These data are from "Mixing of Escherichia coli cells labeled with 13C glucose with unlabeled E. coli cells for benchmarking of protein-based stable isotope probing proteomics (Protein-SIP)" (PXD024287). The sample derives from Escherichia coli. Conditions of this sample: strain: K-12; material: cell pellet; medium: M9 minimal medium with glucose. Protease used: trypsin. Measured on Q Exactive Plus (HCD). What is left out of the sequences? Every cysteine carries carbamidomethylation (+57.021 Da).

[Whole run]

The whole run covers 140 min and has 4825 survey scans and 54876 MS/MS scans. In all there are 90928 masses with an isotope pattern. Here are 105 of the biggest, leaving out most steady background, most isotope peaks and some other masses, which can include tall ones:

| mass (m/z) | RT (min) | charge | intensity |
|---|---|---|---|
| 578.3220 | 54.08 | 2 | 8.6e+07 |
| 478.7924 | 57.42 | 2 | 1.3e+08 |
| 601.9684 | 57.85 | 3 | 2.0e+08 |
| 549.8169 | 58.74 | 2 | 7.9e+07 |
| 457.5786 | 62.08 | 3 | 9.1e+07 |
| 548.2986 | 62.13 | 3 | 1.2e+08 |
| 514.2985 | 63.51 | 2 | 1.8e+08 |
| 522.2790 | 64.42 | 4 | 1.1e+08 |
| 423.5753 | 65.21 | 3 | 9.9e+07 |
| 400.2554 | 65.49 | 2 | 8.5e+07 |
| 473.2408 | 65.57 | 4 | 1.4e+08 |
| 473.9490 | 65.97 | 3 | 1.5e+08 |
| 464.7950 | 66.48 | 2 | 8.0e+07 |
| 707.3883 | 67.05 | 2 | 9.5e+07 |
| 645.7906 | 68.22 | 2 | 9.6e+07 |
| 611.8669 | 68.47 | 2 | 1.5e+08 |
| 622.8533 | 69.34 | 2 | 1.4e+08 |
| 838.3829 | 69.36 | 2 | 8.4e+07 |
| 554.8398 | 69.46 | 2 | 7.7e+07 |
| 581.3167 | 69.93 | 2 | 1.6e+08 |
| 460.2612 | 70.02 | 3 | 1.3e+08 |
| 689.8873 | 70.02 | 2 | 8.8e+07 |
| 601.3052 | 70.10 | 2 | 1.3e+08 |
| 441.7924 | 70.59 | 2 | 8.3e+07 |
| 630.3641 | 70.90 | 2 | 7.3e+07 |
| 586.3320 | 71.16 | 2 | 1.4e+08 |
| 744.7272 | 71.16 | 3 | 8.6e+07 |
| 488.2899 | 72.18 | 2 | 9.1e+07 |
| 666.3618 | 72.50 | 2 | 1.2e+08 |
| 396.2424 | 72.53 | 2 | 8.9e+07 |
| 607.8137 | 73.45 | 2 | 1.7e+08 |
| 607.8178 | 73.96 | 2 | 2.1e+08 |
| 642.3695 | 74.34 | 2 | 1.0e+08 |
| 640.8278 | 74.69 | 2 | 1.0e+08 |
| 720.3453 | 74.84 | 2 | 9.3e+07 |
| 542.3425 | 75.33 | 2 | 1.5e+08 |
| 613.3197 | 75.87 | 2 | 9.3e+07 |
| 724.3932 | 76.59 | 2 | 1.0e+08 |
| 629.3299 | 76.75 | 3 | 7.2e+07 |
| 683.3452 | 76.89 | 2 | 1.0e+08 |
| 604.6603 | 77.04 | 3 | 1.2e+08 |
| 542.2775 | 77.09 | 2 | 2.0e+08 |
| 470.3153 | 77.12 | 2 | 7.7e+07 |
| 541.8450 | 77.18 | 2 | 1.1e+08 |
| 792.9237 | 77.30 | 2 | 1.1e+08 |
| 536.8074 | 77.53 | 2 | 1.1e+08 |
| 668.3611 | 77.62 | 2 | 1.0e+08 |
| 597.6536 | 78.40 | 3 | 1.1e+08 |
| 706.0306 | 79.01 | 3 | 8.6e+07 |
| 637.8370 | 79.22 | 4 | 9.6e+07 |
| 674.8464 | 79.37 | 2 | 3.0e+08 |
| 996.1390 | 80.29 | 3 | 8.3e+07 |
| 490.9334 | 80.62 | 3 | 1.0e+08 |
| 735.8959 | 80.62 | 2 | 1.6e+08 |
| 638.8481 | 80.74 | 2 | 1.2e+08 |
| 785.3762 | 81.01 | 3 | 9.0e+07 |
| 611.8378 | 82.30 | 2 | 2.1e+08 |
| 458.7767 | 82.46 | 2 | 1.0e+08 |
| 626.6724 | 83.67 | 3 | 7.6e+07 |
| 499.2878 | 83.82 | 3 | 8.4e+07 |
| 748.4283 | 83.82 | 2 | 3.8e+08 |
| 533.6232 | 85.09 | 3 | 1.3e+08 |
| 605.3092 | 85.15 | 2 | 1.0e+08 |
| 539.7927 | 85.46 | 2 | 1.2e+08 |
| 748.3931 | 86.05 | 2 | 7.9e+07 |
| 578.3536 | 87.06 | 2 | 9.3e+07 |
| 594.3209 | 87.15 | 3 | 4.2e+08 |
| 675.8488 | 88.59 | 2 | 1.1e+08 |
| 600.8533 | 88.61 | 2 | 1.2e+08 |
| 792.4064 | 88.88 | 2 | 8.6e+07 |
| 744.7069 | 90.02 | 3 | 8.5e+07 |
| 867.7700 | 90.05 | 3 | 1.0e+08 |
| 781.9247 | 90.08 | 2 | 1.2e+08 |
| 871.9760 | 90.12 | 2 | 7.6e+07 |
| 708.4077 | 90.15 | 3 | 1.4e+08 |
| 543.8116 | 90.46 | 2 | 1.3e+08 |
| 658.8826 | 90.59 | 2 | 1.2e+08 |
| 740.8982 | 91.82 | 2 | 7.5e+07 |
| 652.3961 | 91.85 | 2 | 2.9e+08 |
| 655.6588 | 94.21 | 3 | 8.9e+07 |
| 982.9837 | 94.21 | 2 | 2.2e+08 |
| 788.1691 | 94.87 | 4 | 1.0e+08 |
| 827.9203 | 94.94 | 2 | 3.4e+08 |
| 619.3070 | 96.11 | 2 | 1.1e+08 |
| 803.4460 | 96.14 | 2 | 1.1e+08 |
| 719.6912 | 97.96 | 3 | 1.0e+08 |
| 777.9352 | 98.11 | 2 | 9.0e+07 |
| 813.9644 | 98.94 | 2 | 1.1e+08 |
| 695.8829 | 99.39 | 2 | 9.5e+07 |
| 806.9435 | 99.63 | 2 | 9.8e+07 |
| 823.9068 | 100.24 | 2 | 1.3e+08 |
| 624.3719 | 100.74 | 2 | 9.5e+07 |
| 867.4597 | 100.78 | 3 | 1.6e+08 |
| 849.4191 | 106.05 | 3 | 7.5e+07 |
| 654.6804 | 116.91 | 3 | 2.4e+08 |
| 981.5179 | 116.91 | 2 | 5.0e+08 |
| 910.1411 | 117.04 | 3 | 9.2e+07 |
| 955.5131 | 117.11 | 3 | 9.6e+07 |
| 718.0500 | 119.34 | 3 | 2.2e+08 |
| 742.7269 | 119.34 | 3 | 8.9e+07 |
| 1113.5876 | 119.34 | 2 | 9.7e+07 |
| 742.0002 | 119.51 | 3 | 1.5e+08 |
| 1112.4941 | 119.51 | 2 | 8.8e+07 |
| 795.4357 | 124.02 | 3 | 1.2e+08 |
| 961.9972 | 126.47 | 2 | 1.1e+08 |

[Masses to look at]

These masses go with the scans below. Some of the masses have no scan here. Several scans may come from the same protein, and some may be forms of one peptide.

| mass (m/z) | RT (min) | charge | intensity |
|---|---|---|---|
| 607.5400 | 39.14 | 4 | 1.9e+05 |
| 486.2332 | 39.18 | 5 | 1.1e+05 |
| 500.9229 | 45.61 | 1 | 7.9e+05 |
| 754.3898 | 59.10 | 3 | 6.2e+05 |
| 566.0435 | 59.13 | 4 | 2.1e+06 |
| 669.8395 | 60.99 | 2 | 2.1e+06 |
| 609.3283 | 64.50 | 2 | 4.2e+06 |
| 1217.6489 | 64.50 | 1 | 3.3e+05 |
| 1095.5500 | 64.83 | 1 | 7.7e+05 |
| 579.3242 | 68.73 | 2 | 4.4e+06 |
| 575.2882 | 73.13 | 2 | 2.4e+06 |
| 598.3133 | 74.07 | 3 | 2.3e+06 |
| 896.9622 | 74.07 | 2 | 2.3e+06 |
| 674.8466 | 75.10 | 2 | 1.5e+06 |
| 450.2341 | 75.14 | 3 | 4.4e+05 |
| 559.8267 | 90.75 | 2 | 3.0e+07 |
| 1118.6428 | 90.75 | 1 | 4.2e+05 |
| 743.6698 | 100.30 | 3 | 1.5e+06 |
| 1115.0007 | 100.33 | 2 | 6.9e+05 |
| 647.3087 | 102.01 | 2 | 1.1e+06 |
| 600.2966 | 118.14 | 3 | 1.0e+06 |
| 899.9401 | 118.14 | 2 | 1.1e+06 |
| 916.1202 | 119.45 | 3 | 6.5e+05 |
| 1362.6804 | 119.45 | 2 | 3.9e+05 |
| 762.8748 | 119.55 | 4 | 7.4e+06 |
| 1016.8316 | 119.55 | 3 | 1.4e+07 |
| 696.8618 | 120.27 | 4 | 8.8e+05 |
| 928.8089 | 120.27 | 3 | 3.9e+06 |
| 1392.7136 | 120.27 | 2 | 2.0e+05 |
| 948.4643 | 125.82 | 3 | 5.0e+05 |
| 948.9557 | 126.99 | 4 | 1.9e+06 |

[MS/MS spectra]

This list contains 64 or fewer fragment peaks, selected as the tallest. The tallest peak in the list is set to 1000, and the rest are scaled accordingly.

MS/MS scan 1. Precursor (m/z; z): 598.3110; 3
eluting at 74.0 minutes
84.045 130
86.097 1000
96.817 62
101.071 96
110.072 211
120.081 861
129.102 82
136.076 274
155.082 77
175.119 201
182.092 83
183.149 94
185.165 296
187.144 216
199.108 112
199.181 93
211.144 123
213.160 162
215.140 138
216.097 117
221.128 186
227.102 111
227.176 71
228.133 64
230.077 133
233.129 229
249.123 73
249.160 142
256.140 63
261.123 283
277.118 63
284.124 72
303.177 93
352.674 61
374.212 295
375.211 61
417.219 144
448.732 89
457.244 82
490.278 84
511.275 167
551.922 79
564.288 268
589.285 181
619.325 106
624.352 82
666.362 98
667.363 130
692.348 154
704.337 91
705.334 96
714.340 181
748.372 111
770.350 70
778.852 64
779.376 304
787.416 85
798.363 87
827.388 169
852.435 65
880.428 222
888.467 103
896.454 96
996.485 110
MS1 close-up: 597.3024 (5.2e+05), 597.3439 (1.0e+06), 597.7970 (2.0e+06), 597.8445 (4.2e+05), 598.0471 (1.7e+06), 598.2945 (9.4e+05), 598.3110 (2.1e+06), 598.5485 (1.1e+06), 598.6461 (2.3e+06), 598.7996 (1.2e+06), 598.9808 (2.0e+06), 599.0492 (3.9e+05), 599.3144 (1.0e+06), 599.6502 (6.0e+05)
Fragment matches: 175.119 -> y1 | 303.177 -> y2 | 417.219 -> y3 | 564.288 -> y4 | 692.348 -> y5 | 779.376 -> y6 | 880.428 -> y7 | 213.160 -> b2 | 185.165 -> a2 | 84.045 -> imm E-H2O | 86.097 -> imm L/I | 101.071 -> imm Q | 120.081 -> imm F
Possible identities:
* VLNTEAATLTSQFNQR	99%

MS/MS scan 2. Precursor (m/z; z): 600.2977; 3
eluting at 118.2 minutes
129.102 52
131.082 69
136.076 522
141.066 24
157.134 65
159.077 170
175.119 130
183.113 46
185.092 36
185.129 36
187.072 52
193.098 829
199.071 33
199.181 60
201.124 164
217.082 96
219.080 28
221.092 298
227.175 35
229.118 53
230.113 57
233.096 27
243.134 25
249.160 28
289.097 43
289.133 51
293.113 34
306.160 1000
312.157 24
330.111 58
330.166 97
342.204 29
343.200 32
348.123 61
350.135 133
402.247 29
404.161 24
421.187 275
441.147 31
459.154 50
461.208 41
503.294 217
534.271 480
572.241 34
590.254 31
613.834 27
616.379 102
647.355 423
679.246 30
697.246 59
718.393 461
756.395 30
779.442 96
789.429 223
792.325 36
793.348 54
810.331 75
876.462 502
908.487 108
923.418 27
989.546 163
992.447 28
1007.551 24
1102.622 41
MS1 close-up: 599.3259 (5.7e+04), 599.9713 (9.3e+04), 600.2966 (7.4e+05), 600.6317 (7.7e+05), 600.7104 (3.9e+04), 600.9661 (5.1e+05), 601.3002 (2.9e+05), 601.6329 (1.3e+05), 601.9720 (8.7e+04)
Fragment matches: 175.119 -> y1 | 306.160 -> y2 | 421.187 -> y3 | 534.271 -> y4 | 647.355 -> y5 | 718.393 -> y6 | 789.429 -> y7 | 876.462 -> y8 | 989.546 -> y9 | 1102.622 -> y10 | 221.092 -> b2 | 350.135 -> b3 | 697.246 -> b6 | 810.331 -> b7 | 923.418 -> b8 | 289.133 -> y2-NH3 | 404.161 -> y3-NH3 | 679.246 -> b6-H2O | 792.325 -> b7-H2O | 992.447 -> b9-H2O | 193.098 -> a2 | 131.082 -> internal SA-CO | 141.066 -> internal SA-H2O | 157.134 -> internal AL-CO | 159.077 -> internal SA | 183.113 -> internal LS-H2O | 185.129 -> internal AL | 199.071 -> internal SE-H2O | 199.181 -> internal LL-CO | 201.124 -> internal LS | 217.082 -> internal SE | 219.080 -> internal MS | 227.175 -> internal LL | 229.118 -> internal LD | 230.113 -> internal SAA | 243.134 -> internal EL | 293.113 -> internal YE | 312.157 -> internal SEL-H2O | 330.111 -> internal EMS-H2O | 330.166 -> internal SEL | 342.204 -> internal LLD | 343.200 -> internal LSAA | 348.123 -> internal EMS | 461.208 -> internal MSEL | 136.076 -> imm Y
Possible identities:
* GYEMSELLSAALLDMR	99%

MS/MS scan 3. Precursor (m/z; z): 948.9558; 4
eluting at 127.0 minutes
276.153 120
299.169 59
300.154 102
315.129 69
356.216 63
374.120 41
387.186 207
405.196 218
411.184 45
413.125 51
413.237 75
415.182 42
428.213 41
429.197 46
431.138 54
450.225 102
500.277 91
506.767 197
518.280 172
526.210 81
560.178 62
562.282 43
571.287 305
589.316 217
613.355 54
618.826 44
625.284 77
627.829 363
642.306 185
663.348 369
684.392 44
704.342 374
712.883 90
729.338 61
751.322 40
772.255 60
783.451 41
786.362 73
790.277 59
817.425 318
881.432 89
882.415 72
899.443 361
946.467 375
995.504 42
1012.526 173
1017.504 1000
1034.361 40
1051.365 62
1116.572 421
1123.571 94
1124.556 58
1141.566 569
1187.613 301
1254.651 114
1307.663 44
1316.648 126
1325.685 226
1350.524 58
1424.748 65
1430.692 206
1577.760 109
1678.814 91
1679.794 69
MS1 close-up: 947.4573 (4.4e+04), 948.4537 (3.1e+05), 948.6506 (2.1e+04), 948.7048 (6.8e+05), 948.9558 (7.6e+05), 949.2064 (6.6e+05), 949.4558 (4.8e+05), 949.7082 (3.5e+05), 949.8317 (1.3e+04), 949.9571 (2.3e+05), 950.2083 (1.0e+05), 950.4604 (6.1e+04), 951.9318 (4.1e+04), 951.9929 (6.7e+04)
Fragment matches: no ion series assigned
Possible identities: not identified

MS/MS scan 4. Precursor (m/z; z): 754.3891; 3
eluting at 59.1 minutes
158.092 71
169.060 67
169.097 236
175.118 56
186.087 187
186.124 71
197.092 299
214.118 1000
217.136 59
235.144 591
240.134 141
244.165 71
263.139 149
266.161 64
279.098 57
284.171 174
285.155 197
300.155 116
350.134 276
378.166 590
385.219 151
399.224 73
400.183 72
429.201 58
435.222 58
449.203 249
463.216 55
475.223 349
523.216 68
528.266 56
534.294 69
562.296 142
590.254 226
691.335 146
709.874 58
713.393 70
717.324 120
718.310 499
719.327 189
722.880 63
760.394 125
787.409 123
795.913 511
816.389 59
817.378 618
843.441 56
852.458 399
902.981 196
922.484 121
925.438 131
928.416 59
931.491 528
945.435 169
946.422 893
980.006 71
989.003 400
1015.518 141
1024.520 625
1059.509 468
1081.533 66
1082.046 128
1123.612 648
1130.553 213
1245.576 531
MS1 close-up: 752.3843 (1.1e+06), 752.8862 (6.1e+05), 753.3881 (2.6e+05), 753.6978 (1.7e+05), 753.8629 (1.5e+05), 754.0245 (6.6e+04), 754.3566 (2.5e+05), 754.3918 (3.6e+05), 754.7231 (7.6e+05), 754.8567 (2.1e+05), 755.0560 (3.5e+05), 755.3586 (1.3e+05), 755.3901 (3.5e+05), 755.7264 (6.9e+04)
Fragment matches: 284.171 -> y2 | 385.219 -> y3 | 713.393 -> y7 | 1123.612 -> y11 | 709.874 -> y14^2 | 760.394 -> y15^2 | 795.913 -> y16^2 | 852.458 -> y17^2 | 902.981 -> y18^2 | 931.491 -> y19^2 | 989.003 -> y20^2 | 1024.520 -> y21^2 | 214.118 -> b2 | 285.155 -> b3 | 400.183 -> b4 | 266.161 -> y2-H2O | 787.409 -> y16-NH3^2 | 922.484 -> y19-H2O^2 | 980.006 -> y20-H2O^2 | 1015.518 -> y21-H2O^2 | 197.092 -> b2-NH3 | 186.124 -> a2 | 158.092 -> internal NA-CO | 186.087 -> internal NA
Possible identities:
* VNADGTLATTGHPEALGSALTHK	99%

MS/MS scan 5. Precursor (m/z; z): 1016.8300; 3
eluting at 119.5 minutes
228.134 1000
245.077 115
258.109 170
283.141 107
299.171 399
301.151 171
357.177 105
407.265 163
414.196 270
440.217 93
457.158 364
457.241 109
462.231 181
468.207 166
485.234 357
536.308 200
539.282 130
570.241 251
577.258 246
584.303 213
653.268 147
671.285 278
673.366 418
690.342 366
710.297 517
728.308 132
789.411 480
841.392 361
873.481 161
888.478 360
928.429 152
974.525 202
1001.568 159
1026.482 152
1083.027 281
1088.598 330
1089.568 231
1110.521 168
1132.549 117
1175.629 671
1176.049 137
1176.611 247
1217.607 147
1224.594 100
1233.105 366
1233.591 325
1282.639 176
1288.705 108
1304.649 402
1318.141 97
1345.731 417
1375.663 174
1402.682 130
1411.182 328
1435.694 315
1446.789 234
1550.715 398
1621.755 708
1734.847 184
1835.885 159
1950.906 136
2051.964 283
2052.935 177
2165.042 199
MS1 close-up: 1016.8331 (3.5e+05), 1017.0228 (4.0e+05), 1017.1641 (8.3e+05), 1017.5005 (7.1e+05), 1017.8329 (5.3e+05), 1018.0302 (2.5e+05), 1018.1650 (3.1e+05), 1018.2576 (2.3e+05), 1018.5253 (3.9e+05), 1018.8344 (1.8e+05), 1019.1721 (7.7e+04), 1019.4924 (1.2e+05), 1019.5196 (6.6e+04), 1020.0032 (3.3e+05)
Fragment matches: 407.265 -> y3 | 536.308 -> y4 | 673.366 -> y5 | 873.481 -> y7 | 974.525 -> y8 | 1089.568 -> y9 | 1217.607 -> y10 | 1304.649 -> y11 | 1435.694 -> y12 | 1550.715 -> y13 | 1621.755 -> y14 | 1734.847 -> y15 | 1835.885 -> y16 | 1950.906 -> y17 | 2051.964 -> y18 | 1026.482 -> y18^2 | 2165.042 -> y19 | 1083.027 -> y19^2 | 1132.549 -> y20^2 | 1233.105 -> y22^2 | 1282.639 -> y23^2 | 1318.141 -> y24^2 | 1375.663 -> y25^2 | 1411.182 -> y26^2 | 228.134 -> b2 | 299.171 -> b3 | 414.196 -> b4 | 485.234 -> b5 | 584.303 -> b6 | 1224.594 -> y22-NH3^2 | 1402.682 -> y26-NH3^2 | 468.207 -> b5-NH3 | 457.241 -> a5 | 258.109 -> internal ADA | 283.141 -> internal VNS-H2O | 301.151 -> internal VNS | 357.177 -> internal ADAV
Possible identities:
* NIADAVNSVLTDTIADMSQDTSIHEFIK	99%

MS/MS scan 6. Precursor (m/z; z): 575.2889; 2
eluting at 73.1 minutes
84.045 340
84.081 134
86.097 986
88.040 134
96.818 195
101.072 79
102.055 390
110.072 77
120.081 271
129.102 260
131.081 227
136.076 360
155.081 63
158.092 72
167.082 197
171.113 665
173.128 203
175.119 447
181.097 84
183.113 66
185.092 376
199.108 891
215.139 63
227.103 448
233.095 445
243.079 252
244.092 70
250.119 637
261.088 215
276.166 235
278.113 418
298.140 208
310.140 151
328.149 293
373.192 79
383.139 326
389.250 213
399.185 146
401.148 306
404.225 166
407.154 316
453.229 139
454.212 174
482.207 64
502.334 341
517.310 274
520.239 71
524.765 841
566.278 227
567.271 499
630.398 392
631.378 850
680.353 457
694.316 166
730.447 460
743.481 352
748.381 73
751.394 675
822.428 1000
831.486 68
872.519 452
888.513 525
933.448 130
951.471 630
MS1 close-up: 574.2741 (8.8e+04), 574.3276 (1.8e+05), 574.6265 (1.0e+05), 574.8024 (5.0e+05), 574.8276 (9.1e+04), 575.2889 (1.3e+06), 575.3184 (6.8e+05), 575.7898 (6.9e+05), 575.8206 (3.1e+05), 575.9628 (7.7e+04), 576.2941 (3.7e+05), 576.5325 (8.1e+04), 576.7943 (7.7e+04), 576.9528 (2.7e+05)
Fragment matches: 175.119 -> y1 | 453.229 -> y3 | 567.271 -> y4 | 680.353 -> y5 | 751.394 -> y6 | 822.428 -> y7 | 951.471 -> y8 | 524.765 -> y9^2 | 199.108 -> b2 | 328.149 -> b3 | 399.185 -> b4 | 158.092 -> y1-NH3 | 181.097 -> b2-H2O | 310.140 -> b3-H2O | 171.113 -> a2 | 227.103 -> internal PE | 298.140 -> internal PEA | 84.045 -> imm E-H2O | 86.097 -> imm L/I | 102.055 -> imm E | 120.081 -> imm F
Possible identities:
* TPEAALNFMR	99%
Further peaks fit a co-eluting peptide: EMGTVELLTR (2+, m/z 574.80): 261.088 -> b2 | 276.166 -> y2 | 389.250 -> y3 | 502.334 -> y4 | 631.378 -> y5 | 730.447 -> y6 | 888.513 -> y8

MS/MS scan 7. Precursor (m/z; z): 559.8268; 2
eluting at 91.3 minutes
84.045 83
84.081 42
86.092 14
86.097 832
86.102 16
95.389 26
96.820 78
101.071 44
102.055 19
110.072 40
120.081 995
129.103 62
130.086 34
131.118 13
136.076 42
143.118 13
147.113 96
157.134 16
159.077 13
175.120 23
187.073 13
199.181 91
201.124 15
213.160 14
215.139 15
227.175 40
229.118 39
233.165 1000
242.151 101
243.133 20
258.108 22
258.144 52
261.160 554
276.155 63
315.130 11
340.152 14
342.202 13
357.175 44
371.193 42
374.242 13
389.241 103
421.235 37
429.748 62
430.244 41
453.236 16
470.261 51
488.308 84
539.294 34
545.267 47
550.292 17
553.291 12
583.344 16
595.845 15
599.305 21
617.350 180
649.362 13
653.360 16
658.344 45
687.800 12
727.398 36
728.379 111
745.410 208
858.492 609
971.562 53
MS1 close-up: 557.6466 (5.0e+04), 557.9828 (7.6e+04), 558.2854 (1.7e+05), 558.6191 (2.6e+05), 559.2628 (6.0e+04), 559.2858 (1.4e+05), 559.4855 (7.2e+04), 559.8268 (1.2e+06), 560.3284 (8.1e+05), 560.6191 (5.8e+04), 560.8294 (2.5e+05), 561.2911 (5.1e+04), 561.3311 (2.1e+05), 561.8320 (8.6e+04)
Fragment matches: 147.113 -> y1 | 276.155 -> y2 | 389.241 -> y3 | 488.308 -> y4 | 617.350 -> y5 | 745.410 -> y6 | 858.492 -> y7 | 429.748 -> y7^2 | 261.160 -> b2 | 374.242 -> b3 | 129.103 -> y1-H2O | 130.086 -> y1-NH3 | 258.144 -> y2-H2O | 727.398 -> y6-H2O | 728.379 -> y6-NH3 | 421.235 -> y7-NH3^2 | 233.165 -> a2 | 199.181 -> internal LL-CO | 201.124 -> internal EV-CO | 213.160 -> internal VL | 215.139 -> internal LE-CO | 227.175 -> internal LL | 229.118 -> internal EV | 242.151 -> internal LQ | 243.133 -> internal LE | 258.108 -> internal QE | 342.202 -> internal EVL | 357.175 -> internal QEV | 371.193 -> internal LQE | 470.261 -> internal LQEV | 84.045 -> imm E-H2O | 84.081 -> imm K-NH3 | 86.097 -> imm L/I | 101.071 -> imm Q | 102.055 -> imm E | 120.081 -> imm F
Possible identities:
* FLLQEVLEK	99%

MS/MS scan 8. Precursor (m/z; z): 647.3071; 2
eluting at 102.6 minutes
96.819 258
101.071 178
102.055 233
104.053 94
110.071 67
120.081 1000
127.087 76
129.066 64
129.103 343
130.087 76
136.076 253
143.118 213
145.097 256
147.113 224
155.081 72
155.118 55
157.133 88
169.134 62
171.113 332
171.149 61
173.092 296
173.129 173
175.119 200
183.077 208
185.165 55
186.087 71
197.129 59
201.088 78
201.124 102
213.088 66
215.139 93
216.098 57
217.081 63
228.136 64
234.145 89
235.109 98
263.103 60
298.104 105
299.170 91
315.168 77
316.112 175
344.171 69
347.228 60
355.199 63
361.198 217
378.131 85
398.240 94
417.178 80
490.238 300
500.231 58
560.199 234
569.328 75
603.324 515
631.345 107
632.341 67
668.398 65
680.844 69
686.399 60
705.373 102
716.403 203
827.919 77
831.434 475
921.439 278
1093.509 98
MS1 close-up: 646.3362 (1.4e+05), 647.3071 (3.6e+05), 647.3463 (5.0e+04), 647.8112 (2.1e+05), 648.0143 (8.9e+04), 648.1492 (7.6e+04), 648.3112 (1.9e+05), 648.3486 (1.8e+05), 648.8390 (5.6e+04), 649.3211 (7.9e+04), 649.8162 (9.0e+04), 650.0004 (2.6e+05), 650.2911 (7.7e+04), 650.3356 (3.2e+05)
Fragment matches: 175.119 -> y1 | 361.198 -> y2 | 490.238 -> y3 | 603.324 -> y4 | 716.403 -> y5 | 831.434 -> y6 | 201.088 -> b2 | 316.112 -> b3 | 344.171 -> y2-NH3 | 183.077 -> b2-H2O | 298.104 -> b3-H2O | 560.199 -> b5-H2O | 102.055 -> a1 | 173.092 -> a2 | 235.109 -> internal DF-CO | 263.103 -> internal DF | 378.131 -> internal DFD | 120.081 -> imm F
Possible identities:
* EADFDILEWR	99%

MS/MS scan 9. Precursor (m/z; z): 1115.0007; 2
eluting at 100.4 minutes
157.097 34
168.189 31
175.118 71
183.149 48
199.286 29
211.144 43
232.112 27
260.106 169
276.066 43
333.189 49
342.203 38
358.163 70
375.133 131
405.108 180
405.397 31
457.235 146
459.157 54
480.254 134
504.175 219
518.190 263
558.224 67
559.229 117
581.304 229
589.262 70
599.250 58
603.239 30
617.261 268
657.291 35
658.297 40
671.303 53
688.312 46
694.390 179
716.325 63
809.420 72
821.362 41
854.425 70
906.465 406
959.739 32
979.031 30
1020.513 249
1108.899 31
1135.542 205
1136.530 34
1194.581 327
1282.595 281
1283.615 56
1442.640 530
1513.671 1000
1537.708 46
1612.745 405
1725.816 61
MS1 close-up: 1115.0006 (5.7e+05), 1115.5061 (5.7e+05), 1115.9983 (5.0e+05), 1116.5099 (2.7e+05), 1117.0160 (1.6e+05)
Fragment matches: 175.118 -> y1 | 333.189 -> y3 | 480.254 -> y4 | 581.304 -> y5 | 694.390 -> y6 | 809.420 -> y7 | 906.465 -> y8 | 1020.513 -> y9 | 1135.542 -> y10 | 1282.595 -> y11 | 1442.640 -> y12 | 1513.671 -> y13 | 1612.745 -> y14 | 1725.816 -> y15 | 260.106 -> b2 | 375.133 -> b3 | 504.175 -> b4 | 617.261 -> b5 | 716.325 -> b6 | 599.250 -> b5-H2O | 232.112 -> a2 | 589.262 -> a5 | 276.066 -> internal CD | 342.203 -> internal ELV | 358.163 -> internal DEL | 405.108 -> internal CDE | 518.190 -> internal CDEL
Possible identities:
* VCDELVACFDNPDLTFSAR	99%

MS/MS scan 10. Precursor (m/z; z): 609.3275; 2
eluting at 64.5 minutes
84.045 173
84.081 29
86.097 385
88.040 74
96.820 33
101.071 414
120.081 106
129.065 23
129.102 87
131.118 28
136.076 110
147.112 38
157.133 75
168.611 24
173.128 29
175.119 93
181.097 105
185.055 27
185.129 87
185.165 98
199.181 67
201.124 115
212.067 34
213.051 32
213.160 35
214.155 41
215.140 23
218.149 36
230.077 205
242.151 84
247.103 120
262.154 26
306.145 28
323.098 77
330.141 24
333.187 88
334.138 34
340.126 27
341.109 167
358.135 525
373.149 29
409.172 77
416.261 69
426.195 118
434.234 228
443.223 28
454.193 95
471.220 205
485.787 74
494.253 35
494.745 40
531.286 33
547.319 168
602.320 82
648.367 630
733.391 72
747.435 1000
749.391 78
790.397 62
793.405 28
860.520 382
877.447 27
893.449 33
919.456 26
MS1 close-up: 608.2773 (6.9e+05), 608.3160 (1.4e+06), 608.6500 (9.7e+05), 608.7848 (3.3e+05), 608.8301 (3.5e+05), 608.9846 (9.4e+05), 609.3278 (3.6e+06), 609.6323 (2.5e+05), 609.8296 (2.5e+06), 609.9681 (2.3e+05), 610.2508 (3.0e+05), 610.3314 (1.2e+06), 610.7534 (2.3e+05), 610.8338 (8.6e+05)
Fragment matches: 175.119 -> y1 | 262.154 -> y2 | 333.187 -> y3 | 434.234 -> y4 | 547.319 -> y5 | 648.367 -> y6 | 747.435 -> y7 | 860.520 -> y8 | 230.077 -> b2 | 358.135 -> b3 | 471.220 -> b4 | 485.787 -> y9-H2O^2 | 212.067 -> b2-H2O | 213.051 -> b2-NH3 | 340.126 -> b3-H2O | 341.109 -> b3-NH3 | 454.193 -> b4-NH3 | 88.040 -> a1 | 330.141 -> a3 | 443.223 -> a4 | 173.128 -> internal VT-CO | 201.124 -> internal VT | 214.155 -> internal QI-CO | 215.140 -> internal TL | 242.151 -> internal QI | 84.045 -> imm Q-NH3 | 86.097 -> imm L/I | 101.071 -> imm Q
Possible identities:
* DNQIVTLTASR	99%
Further peaks fit a co-eluting peptide: LVQQFADAGIR (2+, m/z 609.34): 213.160 -> b2 | 416.261 -> y4 | 531.286 -> y5 | 602.320 -> y6 | 749.391 -> y7 | 877.447 -> y8

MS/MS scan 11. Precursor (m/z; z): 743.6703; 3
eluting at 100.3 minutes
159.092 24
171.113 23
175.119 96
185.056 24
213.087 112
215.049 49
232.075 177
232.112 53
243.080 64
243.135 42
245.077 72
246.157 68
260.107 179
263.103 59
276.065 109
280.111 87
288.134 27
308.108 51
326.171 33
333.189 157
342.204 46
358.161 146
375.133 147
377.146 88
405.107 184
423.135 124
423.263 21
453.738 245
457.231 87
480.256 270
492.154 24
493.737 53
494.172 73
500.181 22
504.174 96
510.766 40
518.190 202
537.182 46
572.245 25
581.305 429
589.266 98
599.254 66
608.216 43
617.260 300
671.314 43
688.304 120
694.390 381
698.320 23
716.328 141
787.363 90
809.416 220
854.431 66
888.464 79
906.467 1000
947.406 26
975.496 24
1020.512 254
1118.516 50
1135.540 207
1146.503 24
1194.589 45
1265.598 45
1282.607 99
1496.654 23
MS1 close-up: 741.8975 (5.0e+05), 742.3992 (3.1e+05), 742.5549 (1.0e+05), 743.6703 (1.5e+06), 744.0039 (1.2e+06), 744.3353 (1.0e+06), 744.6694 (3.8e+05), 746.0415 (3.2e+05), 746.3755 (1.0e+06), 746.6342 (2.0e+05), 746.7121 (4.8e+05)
Same neutral mass as scan 9, in a different charge state and at about the same time. The peaks in common include scan 9's y4, y5, y6, y7, y8, y9, y10 and y11.
Fragment matches: 175.119 -> y1 | 246.157 -> y2 | 333.189 -> y3 | 480.256 -> y4 | 581.305 -> y5 | 694.390 -> y6 | 809.416 -> y7 | 906.467 -> y8 | 453.738 -> y8^2 | 1020.512 -> y9 | 1135.540 -> y10 | 1282.607 -> y11 | 260.107 -> b2 | 375.133 -> b3 | 504.174 -> b4 | 617.260 -> b5 | 716.328 -> b6 | 787.363 -> b7 | 947.406 -> b8 | 888.464 -> y8-H2O | 1118.516 -> y10-NH3 | 1496.654 -> y13-NH3 | 599.254 -> b5-H2O | 698.320 -> b6-H2O | 232.112 -> a2 | 589.266 -> a5 | 171.113 -> internal VA | 213.087 -> internal PD | 232.075 -> internal AC | 243.135 -> internal EL | 245.077 -> internal DE | 263.103 -> internal FD | 276.065 -> internal CD | 280.111 -> internal CF-CO | 308.108 -> internal CF | 326.171 -> internal PDL | 342.204 -> internal ELV | 358.161 -> internal DEL | 377.146 -> internal FDN | 405.107 -> internal CDE | 423.135 -> internal CFD | 457.231 -> internal DELV | 494.172 -> internal ACFD | 518.190 -> internal CDEL
Possible identities:
* VCDELVACFDNPDLTFSAR	99%

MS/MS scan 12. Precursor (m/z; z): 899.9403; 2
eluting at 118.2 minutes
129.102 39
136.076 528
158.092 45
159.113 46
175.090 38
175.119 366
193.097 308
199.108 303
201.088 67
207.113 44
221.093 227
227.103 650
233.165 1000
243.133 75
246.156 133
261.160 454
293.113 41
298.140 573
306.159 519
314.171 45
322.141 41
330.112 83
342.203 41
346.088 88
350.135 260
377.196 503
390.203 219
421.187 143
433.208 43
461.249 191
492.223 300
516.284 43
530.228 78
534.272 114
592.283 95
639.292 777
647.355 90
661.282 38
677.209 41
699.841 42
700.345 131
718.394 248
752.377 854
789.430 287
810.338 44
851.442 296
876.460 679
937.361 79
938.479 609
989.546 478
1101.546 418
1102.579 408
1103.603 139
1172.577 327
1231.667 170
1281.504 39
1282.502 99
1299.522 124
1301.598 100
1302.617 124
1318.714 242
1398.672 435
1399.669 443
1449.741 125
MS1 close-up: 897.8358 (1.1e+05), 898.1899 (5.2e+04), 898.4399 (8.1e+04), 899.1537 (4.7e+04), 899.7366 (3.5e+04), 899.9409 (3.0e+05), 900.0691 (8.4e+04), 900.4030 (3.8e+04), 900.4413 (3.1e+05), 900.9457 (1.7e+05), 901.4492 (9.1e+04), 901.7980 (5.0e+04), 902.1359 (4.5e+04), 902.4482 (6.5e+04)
Same neutral mass as scan 2, in a different charge state and at about the same time. Shared peaks include that scan's y2, y3, y4, y5, y6, y7, y8 and y9.
Fragment matches: 175.119 -> y1 | 306.159 -> y2 | 421.187 -> y3 | 534.272 -> y4 | 647.355 -> y5 | 718.394 -> y6 | 789.430 -> y7 | 876.460 -> y8 | 989.546 -> y9 | 1231.667 -> y11 | 1318.714 -> y12 | 1449.741 -> y13 | 221.093 -> b2 | 350.135 -> b3 | 810.338 -> b7 | 158.092 -> y1-NH3 | 193.097 -> a2 | 322.141 -> a3 | 342.203 -> internal LLD | 136.076 -> imm Y
Possible identities:
* GYEMSELLSAALLDMR	99%
Further peaks fit a co-eluting peptide: FIEAMDDDFNTPEAYSVLFDMAR (3+, m/z 899.73): 246.156 -> y2 | 261.160 -> b2 | 377.196 -> y3 | 390.203 -> b3 | 492.223 -> y4 | 592.283 -> b5 | 639.292 -> y5 | 752.377 -> y6 | 851.442 -> y7 | 937.361 -> b8 | 938.479 -> y8 | 1101.546 -> y9 | 1172.577 -> y10 | 1299.522 -> b11 | 1398.672 -> y12

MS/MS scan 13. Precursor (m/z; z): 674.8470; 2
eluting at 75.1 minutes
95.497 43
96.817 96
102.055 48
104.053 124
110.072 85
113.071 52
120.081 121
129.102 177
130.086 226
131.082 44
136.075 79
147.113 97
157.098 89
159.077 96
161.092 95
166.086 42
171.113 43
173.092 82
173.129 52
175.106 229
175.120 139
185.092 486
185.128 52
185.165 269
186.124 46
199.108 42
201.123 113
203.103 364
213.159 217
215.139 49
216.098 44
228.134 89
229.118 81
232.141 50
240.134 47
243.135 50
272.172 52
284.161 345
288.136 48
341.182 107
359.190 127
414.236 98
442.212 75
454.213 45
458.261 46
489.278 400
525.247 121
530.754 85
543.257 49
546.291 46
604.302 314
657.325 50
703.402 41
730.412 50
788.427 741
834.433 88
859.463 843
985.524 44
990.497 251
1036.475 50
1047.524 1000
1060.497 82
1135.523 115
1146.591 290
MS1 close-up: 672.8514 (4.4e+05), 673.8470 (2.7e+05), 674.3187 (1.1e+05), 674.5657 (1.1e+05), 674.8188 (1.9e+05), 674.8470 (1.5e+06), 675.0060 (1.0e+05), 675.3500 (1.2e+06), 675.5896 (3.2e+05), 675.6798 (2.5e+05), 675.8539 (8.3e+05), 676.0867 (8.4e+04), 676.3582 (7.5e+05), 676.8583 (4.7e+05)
Fragment matches: 175.120 -> y1 | 489.278 -> y4 | 604.302 -> y5 | 788.427 -> y7 | 859.463 -> y8 | 990.497 -> y9 | 1047.524 -> y10 | 1146.591 -> y11 | 203.103 -> b2 | 359.190 -> b4 | 657.325 -> y6-H2O | 185.092 -> b2-H2O | 284.161 -> b3-H2O | 341.182 -> b4-H2O | 543.257 -> b6-H2O | 175.106 -> a2 | 129.102 -> internal VG-CO | 157.098 -> internal VG | 173.129 -> internal TV-CO | 185.128 -> internal AL | 201.123 -> internal TV | 228.134 -> internal LN | 288.136 -> internal VGM | 104.053 -> imm M
Possible identities:
* TTVGMALADSLNR	99%

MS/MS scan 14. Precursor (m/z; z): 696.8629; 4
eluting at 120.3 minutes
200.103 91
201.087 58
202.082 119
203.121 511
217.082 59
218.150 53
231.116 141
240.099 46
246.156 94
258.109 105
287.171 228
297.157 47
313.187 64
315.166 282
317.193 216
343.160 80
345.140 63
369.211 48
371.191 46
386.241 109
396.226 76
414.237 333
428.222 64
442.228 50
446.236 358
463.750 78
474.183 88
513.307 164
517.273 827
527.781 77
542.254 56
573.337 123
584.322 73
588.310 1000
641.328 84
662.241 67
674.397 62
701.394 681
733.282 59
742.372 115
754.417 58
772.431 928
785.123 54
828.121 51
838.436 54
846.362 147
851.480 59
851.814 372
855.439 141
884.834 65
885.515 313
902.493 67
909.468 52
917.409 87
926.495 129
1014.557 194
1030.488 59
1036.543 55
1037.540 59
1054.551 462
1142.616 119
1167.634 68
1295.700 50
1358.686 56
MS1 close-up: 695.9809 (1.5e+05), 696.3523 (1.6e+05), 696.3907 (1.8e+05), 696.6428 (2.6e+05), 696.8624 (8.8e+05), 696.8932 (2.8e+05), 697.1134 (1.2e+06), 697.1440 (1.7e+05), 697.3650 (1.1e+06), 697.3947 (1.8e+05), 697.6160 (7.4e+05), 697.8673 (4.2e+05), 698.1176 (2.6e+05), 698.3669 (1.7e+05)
Fragment matches: 246.156 -> y2 | 317.193 -> y3 | 446.236 -> y4 | 517.273 -> y5 | 588.310 -> y6 | 701.394 -> y7 | 772.431 -> y8 | 885.515 -> y9 | 1014.557 -> y10 | 1142.616 -> y11 | 1358.686 -> y13 | 202.082 -> b3 | 315.166 -> b4 | 414.237 -> b5 | 513.307 -> b6 | 742.372 -> b8 | 926.495 -> b10 | 1054.551 -> b11 | 1167.634 -> b12 | 1295.700 -> b14 | 428.222 -> y4-H2O | 754.417 -> y8-H2O | 297.157 -> b4-H2O | 396.226 -> b5-H2O | 838.436 -> b9-NH3 | 909.468 -> b10-NH3 | 1036.543 -> b11-H2O | 287.171 -> a4 | 386.241 -> a5 | 200.103 -> internal AQ | 201.087 -> internal AE | 217.082 -> internal SE | 240.099 -> internal EQ-H2O | 258.109 -> internal EQ | 313.187 -> internal VVN | 343.160 -> internal NDI | 345.140 -> internal SEQ | 371.191 -> internal QEI | 442.228 -> internal VNDI | 474.183 -> internal SEQE | 1037.540 -> b11-H2O M+1
Possible identities:
* SGGLVVNDIAQLAGMSEQEIALAAEAAR	99%

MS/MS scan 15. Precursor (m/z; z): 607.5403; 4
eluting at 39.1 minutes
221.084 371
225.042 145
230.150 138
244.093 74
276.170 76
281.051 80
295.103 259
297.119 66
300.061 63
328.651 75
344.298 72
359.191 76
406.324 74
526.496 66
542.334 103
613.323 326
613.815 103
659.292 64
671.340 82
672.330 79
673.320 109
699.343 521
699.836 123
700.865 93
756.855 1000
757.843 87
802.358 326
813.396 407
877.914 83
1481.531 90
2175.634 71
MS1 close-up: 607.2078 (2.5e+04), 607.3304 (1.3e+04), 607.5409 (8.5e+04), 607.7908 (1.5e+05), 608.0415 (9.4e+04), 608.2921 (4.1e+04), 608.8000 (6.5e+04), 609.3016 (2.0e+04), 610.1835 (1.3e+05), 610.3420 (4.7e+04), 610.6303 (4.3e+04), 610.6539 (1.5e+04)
Fragment matches: 276.170 -> y2 | 613.323 -> y10^2 | 699.343 -> y12^2 | 756.855 -> y13^2 | 813.396 -> y14^2 | 877.914 -> y15^2 | 230.150 -> b2 | 359.191 -> b3 | 673.320 -> b6 | 802.358 -> b7 | 328.651 -> b6-NH3^2 | 244.093 -> internal NE
Possible identities:
* TKEANEEIDGDERPETSHLTR	90%

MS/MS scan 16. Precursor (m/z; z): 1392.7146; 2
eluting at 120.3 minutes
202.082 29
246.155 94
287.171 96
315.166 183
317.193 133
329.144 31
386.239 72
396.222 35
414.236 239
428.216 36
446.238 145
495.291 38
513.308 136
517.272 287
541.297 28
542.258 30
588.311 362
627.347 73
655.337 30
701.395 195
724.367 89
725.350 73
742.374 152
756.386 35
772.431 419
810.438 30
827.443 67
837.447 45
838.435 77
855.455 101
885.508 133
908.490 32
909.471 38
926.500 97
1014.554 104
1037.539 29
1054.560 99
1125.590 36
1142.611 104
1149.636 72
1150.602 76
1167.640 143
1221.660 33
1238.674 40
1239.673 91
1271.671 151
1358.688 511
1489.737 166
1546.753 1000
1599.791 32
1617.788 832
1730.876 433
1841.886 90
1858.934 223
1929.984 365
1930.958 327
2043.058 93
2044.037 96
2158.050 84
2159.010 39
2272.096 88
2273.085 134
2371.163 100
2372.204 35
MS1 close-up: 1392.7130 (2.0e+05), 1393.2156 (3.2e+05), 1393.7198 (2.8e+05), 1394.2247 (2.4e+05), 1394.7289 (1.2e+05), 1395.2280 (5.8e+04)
The same neutral mass as scan 14, at another charge and at about the same time. Shared peaks include that scan's y5, y6, y7, y8, y9, y10, y11 and y13.
Fragment matches: 246.155 -> y2 | 317.193 -> y3 | 446.238 -> y4 | 517.272 -> y5 | 588.311 -> y6 | 701.395 -> y7 | 772.431 -> y8 | 885.508 -> y9 | 1014.554 -> y10 | 1142.611 -> y11 | 1271.671 -> y12 | 1358.688 -> y13 | 1489.737 -> y14 | 1546.753 -> y15 | 1617.788 -> y16 | 1730.876 -> y17 | 1858.934 -> y18 | 1929.984 -> y19 | 2043.058 -> y20 | 2158.050 -> y21 | 2272.096 -> y22 | 2371.163 -> y23 | 202.082 -> b3 | 315.166 -> b4 | 414.236 -> b5 | 513.308 -> b6 | 627.347 -> b7 | 742.374 -> b8 | 855.455 -> b9 | 926.500 -> b10 | 1054.560 -> b11 | 1167.640 -> b12 | 1238.674 -> b13 | 1125.590 -> y11-NH3 | 1599.791 -> y16-H2O | 1841.886 -> y18-NH3 | 396.222 -> b5-H2O | 495.291 -> b6-H2O | 724.367 -> b8-H2O | 725.350 -> b8-NH3 | 837.447 -> b9-H2O | 838.435 -> b9-NH3 | 908.490 -> b10-H2O | 909.471 -> b10-NH3 | 1037.539 -> b11-NH3 | 1149.636 -> b12-H2O | 1150.602 -> b12-NH3 | 1221.660 -> b13-NH3 | 287.171 -> a4 | 386.239 -> a5 | 329.144 -> internal VND | 428.216 -> internal VVND | 2273.085 -> y22 M+1
Possible identities:
* SGGLVVNDIAQLAGMSEQEIALAAEAAR	99%

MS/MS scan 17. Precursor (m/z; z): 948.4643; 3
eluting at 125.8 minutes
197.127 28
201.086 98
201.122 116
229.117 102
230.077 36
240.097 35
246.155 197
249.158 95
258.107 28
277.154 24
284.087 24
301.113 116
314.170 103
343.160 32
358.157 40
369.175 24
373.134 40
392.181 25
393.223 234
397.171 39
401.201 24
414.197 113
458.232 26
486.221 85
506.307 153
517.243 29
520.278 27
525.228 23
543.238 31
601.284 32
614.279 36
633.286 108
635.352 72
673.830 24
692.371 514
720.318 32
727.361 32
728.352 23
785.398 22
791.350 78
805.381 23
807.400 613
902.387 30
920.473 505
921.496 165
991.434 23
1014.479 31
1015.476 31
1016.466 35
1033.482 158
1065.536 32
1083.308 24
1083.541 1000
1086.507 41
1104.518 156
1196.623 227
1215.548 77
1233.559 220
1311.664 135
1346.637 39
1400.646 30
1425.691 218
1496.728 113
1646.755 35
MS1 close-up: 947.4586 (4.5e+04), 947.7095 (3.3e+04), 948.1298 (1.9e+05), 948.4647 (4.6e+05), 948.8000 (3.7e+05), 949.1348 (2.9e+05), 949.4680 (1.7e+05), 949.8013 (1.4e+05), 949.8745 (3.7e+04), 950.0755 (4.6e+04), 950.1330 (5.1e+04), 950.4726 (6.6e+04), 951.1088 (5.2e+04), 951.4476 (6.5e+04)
Fragment matches: 246.155 -> y2 | 393.223 -> y3 | 506.307 -> y4 | 635.352 -> y5 | 692.371 -> y6 | 807.400 -> y7 | 920.473 -> y8 | 1083.541 -> y9 | 1196.623 -> y10 | 1311.664 -> y11 | 1425.691 -> y12 | 1496.728 -> y13 | 229.117 -> b2 | 358.157 -> b3 | 486.221 -> b4 | 633.286 -> b5 | 720.318 -> b6 | 791.350 -> b7 | 1033.482 -> b9 | 1104.518 -> b10 | 1233.559 -> b11 | 1346.637 -> b12 | 1646.755 -> b15 | 1065.536 -> y9-H2O | 902.387 -> b8-H2O | 1015.476 -> b9-H2O | 1016.466 -> b9-NH3 | 1086.507 -> b10-H2O | 1215.548 -> b11-H2O | 1400.646 -> b13-NH3 | 201.122 -> a2 | 201.086 -> internal AE | 230.077 -> internal ND | 240.097 -> internal EQ-H2O | 249.158 -> internal IY-CO | 258.107 -> internal EQ | 277.154 -> internal IY | 301.113 -> internal AND | 314.170 -> internal AEL | 343.160 -> internal NDI | 373.134 -> internal DEQ | 392.181 -> internal DIY | 401.201 -> internal SAEL | 414.197 -> internal LAND
Possible identities:
* LDEQFSAELAELANDIYLN(+0.98)GELFAR with an M+1 precursor	90%

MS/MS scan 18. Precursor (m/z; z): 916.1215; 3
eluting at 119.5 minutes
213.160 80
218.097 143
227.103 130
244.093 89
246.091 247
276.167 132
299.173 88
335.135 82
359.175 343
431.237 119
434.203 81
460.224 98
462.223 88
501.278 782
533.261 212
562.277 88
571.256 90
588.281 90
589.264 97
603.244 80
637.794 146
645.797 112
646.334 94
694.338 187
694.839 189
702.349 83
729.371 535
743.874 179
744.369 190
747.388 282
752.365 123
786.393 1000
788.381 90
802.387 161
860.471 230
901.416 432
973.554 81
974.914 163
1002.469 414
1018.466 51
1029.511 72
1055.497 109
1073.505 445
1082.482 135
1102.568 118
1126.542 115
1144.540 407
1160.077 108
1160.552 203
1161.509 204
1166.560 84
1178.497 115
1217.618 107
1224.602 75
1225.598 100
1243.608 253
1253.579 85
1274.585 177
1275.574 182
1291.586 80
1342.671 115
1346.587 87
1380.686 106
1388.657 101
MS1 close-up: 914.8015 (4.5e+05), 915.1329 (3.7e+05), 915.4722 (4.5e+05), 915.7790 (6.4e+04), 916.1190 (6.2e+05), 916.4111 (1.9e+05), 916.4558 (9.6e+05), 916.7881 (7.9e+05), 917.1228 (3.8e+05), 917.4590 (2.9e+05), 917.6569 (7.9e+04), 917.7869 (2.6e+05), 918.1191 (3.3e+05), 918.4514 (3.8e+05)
Fragment matches: 462.223 -> y4 | 533.261 -> y5 | 646.334 -> y6 | 747.388 -> y7 | 860.471 -> y8 | 973.554 -> y9 | 1217.618 -> y11 | 1380.686 -> y12 | 1160.077 -> y20^2 | 1224.602 -> y21^2 | 299.173 -> b3 | 1102.568 -> b10 | 1253.579 -> b11 | 729.371 -> y7-H2O
Possible identities:
* LANEGIFTQQELYDELLTLADEAK + a sodium ion in place of a proton (+21.982 Da) (site open)	90%
Further peaks fit a co-eluting peptide: NMITGAAQM(+15.99)DGAILVVAATDGPMPQTR (3+, m/z 915.78): 246.091 -> b2 | 276.167 -> y2 | 359.175 -> b3 | 460.224 -> b4 | 501.278 -> y4 | 588.281 -> b6 | 786.393 -> y7 | 901.416 -> y8 | 1002.469 -> y9 | 1073.505 -> y10 | 1144.540 -> y11 | 1243.608 -> y12

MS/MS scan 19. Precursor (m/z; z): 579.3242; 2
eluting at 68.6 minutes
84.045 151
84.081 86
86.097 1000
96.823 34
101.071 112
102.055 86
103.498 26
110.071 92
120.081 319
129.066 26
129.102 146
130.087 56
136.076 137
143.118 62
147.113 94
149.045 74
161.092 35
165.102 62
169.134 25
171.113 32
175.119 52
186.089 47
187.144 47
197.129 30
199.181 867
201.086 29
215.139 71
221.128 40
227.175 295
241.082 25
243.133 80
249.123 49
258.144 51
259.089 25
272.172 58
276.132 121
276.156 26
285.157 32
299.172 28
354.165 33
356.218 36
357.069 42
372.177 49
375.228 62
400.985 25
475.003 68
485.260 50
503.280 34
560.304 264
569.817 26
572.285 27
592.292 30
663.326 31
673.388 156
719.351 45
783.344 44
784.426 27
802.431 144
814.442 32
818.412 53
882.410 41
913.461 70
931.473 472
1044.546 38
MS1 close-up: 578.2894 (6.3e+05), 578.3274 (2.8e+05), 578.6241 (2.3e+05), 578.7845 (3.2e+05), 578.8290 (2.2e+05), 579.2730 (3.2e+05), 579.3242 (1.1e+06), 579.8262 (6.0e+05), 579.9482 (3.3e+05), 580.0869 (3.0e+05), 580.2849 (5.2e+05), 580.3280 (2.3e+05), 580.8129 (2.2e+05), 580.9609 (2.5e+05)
Fragment matches: 147.113 -> y1 | 276.156 -> y2 | 503.280 -> y4 | 560.304 -> y5 | 673.388 -> y6 | 802.431 -> y7 | 931.473 -> y8 | 227.175 -> b2 | 356.218 -> b3 | 485.260 -> b4 | 129.102 -> y1-H2O | 130.087 -> y1-NH3 | 258.144 -> y2-H2O | 784.426 -> y7-H2O | 913.461 -> y8-H2O | 199.181 -> a2 | 143.118 -> internal LG-CO | 171.113 -> internal LG | 186.089 -> internal GQ | 215.139 -> internal LE-CO | 243.133 -> internal LE | 285.157 -> internal GQV | 299.172 -> internal LGQ | 354.165 -> internal LEE-H2O | 372.177 -> internal LEE | 84.045 -> imm E-H2O | 84.081 -> imm K-NH3 | 86.097 -> imm L/I | 101.071 -> imm Q | 102.055 -> imm E
Possible identities:
* LLEELGQVEK	99%

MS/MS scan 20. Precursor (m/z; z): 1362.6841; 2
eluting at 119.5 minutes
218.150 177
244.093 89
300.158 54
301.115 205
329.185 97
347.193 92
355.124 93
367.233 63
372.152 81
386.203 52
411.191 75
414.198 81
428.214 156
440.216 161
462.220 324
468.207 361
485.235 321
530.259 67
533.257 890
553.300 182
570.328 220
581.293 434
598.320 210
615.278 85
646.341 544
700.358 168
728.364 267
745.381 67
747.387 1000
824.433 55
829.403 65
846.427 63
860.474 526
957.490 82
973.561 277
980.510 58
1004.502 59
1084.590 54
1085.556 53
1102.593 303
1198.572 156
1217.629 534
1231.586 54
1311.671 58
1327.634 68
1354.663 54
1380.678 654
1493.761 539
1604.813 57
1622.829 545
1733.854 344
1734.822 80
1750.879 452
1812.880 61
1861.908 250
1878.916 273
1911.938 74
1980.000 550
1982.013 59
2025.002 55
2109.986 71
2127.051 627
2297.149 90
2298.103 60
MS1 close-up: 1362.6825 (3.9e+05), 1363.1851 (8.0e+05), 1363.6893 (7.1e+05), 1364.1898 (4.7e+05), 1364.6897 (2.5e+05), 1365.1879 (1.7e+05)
Against scan 18, the neutral mass is about 21.99 Da lighter. Shared peaks include that scan's y4, y5, y6, y7, y8, y9, y11 and y12. Moved by the same mass: scan 18's b11 to 1231.586.
Fragment matches: 218.150 -> y2 | 347.193 -> y3 | 462.220 -> y4 | 533.257 -> y5 | 646.341 -> y6 | 747.387 -> y7 | 860.474 -> y8 | 973.561 -> y9 | 1102.593 -> y10 | 1217.629 -> y11 | 1380.678 -> y12 | 1493.761 -> y13 | 1622.829 -> y14 | 1750.879 -> y15 | 1878.916 -> y16 | 1980.000 -> y17 | 2127.051 -> y18 | 2297.149 -> y20 | 428.214 -> b4 | 485.235 -> b5 | 598.320 -> b6 | 745.381 -> b7 | 846.427 -> b8 | 1231.586 -> b11 | 329.185 -> y3-H2O | 1084.590 -> y10-H2O | 1604.813 -> y14-H2O | 1733.854 -> y15-NH3 | 1861.908 -> y16-NH3 | 411.191 -> b4-NH3 | 468.207 -> b5-NH3 | 581.293 -> b6-NH3 | 728.364 -> b7-NH3 | 829.403 -> b8-NH3 | 1327.634 -> b12-NH3 | 570.328 -> a6 | 244.093 -> internal NE | 300.158 -> internal EGI | 301.115 -> internal NEG | 372.152 -> internal ANEG | 414.198 -> internal NEGI
Possible identities:
* LANEGIFTQQELYDELLTLADEAK	99%

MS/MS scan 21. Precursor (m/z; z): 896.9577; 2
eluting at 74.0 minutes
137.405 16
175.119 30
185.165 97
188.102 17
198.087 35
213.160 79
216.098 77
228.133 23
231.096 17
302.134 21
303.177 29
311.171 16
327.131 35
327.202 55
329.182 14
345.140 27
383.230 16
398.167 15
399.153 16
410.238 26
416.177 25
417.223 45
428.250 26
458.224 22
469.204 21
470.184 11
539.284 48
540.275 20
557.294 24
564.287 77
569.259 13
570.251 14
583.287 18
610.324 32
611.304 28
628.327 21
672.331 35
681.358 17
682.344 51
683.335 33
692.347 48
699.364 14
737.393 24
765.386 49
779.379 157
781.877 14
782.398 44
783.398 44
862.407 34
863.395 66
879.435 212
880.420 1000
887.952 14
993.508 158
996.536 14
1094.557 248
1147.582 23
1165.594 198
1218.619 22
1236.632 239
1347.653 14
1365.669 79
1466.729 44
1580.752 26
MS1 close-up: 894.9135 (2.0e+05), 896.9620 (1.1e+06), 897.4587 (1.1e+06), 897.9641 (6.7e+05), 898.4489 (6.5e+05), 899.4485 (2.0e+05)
Same neutral mass as scan 1, at another charge and at about the same time. Shared peaks include scan 1's b2, y1, y2, y3, y4, y5, y6 and y7.
Fragment matches: 175.119 -> y1 | 303.177 -> y2 | 417.223 -> y3 | 564.287 -> y4 | 692.347 -> y5 | 779.379 -> y6 | 880.420 -> y7 | 993.508 -> y8 | 1094.557 -> y9 | 1165.594 -> y10 | 1236.632 -> y11 | 1365.669 -> y12 | 683.335 -> y12^2 | 1466.729 -> y13 | 1580.752 -> y14 | 213.160 -> b2 | 327.202 -> b3 | 428.250 -> b4 | 557.294 -> b5 | 628.327 -> b6 | 699.364 -> b7 | 862.407 -> y7-H2O | 863.395 -> y7-NH3 | 1147.582 -> y10-H2O | 1218.619 -> y11-H2O | 1347.653 -> y12-H2O | 781.877 -> y14-H2O^2 | 410.238 -> b4-H2O | 539.284 -> b5-H2O | 610.324 -> b6-H2O | 611.304 -> b6-NH3 | 681.358 -> b7-H2O | 682.344 -> b7-NH3 | 782.398 -> b8-H2O | 783.398 -> b8-NH3 | 996.536 -> b10-H2O | 185.165 -> a2 | 887.952 -> precursor-H2O^2 | 188.102 -> internal NT-CO | 198.087 -> internal NT-H2O | 216.098 -> internal NT | 228.133 -> internal LN | 231.096 -> internal TE | 302.134 -> internal TEA | 311.171 -> internal LNT-H2O | 327.131 -> internal NTE-H2O | 329.182 -> internal LNT | 345.140 -> internal NTE | 416.177 -> internal NTEA | 458.224 -> internal LNTE
Possible identities:
* VLNTEAATLTSQFNQR	90%

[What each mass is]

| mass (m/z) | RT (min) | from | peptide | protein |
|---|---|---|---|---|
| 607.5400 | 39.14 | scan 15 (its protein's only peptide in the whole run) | TKEANEEIDGDERPETSHLTR | yfeX (rests on one peptide) |
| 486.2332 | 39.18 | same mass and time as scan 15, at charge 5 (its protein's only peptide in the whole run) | TKEANEEIDGDERPETSHLTR | yfeX (rests on one peptide) |
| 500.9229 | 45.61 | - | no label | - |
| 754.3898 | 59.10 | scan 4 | VNADGTLATTGHPEALGSALTHK | gshA |
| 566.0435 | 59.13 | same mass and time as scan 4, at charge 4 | VNADGTLATTGHPEALGSALTHK | gshA |
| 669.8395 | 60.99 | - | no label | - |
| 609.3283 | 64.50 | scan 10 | DNQIVTLTASR | yajG |
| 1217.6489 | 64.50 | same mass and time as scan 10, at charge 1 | DNQIVTLTASR | yajG |
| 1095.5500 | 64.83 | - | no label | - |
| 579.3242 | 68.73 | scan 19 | LLEELGQVEK | nusB |
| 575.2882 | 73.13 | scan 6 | TPEAALNFMR | dcp |
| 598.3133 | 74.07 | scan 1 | VLNTEAATLTSQFNQR | dcp |
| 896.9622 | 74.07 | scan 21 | VLNTEAATLTSQFNQR | dcp |
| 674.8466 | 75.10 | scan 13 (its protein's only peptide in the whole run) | TTVGMALADSLNR | aroL (rests on one peptide) |
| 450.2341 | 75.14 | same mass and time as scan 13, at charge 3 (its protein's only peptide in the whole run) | TTVGMALADSLNR | aroL (rests on one peptide) |
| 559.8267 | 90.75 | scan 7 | FLLQEVLEK | yajG |
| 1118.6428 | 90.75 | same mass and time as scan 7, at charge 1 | FLLQEVLEK | yajG |
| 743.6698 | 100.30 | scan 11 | VCDELVACFDNPDLTFSAR | gshA |
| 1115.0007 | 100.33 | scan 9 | VCDELVACFDNPDLTFSAR | gshA |
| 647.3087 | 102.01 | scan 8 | EADFDILEWR | aroD |
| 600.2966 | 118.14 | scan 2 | GYEMSELLSAALLDMR | dcp |
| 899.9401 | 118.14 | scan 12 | GYEMSELLSAALLDMR | dcp |
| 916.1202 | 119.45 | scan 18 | LANEGIFTQQELYDELLTLADEAK, carrying a sodium ion in place of a proton (+21.982 Da) at an undetermined site | mukE |
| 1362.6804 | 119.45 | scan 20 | LANEGIFTQQELYDELLTLADEAK | mukE |
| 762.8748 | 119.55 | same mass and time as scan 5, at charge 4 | NIADAVNSVLTDTIADMSQDTSIHEFIK | yajG |
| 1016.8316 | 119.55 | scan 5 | NIADAVNSVLTDTIADMSQDTSIHEFIK | yajG |
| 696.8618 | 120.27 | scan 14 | SGGLVVNDIAQLAGMSEQEIALAAEAAR | dcp |
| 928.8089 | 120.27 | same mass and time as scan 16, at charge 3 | SGGLVVNDIAQLAGMSEQEIALAAEAAR | dcp |
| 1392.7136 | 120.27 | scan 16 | SGGLVVNDIAQLAGMSEQEIALAAEAAR | dcp |
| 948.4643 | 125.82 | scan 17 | LDEQFSAELAELANDIYLN(+0.98)GELFAR with an M+1 precursor | dcp |
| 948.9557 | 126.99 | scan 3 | no label | - |

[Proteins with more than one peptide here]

- Scans 1, 2, 6, 12, 14, 16, 17 and 21: 5 peptides of Dipeptidyl carboxypeptidase (dcp, P24171). These scans cover residues 91-115, 160-175, 182-209, 293-302 and 545-560 of its 681 residues.
- Scans 4, 9 and 11: 2 peptides of Glutamate--cysteine ligase (gshA, Q8X900). These scans cover residues 33-55 and 432-450 of its 518 residues.
- Scans 5, 7 and 10: 3 peptides of Uncharacterized lipoprotein YajG (yajG, P0ADA5). These scans cover residues 64-74, 78-86 and 161-188 of its 192 residues.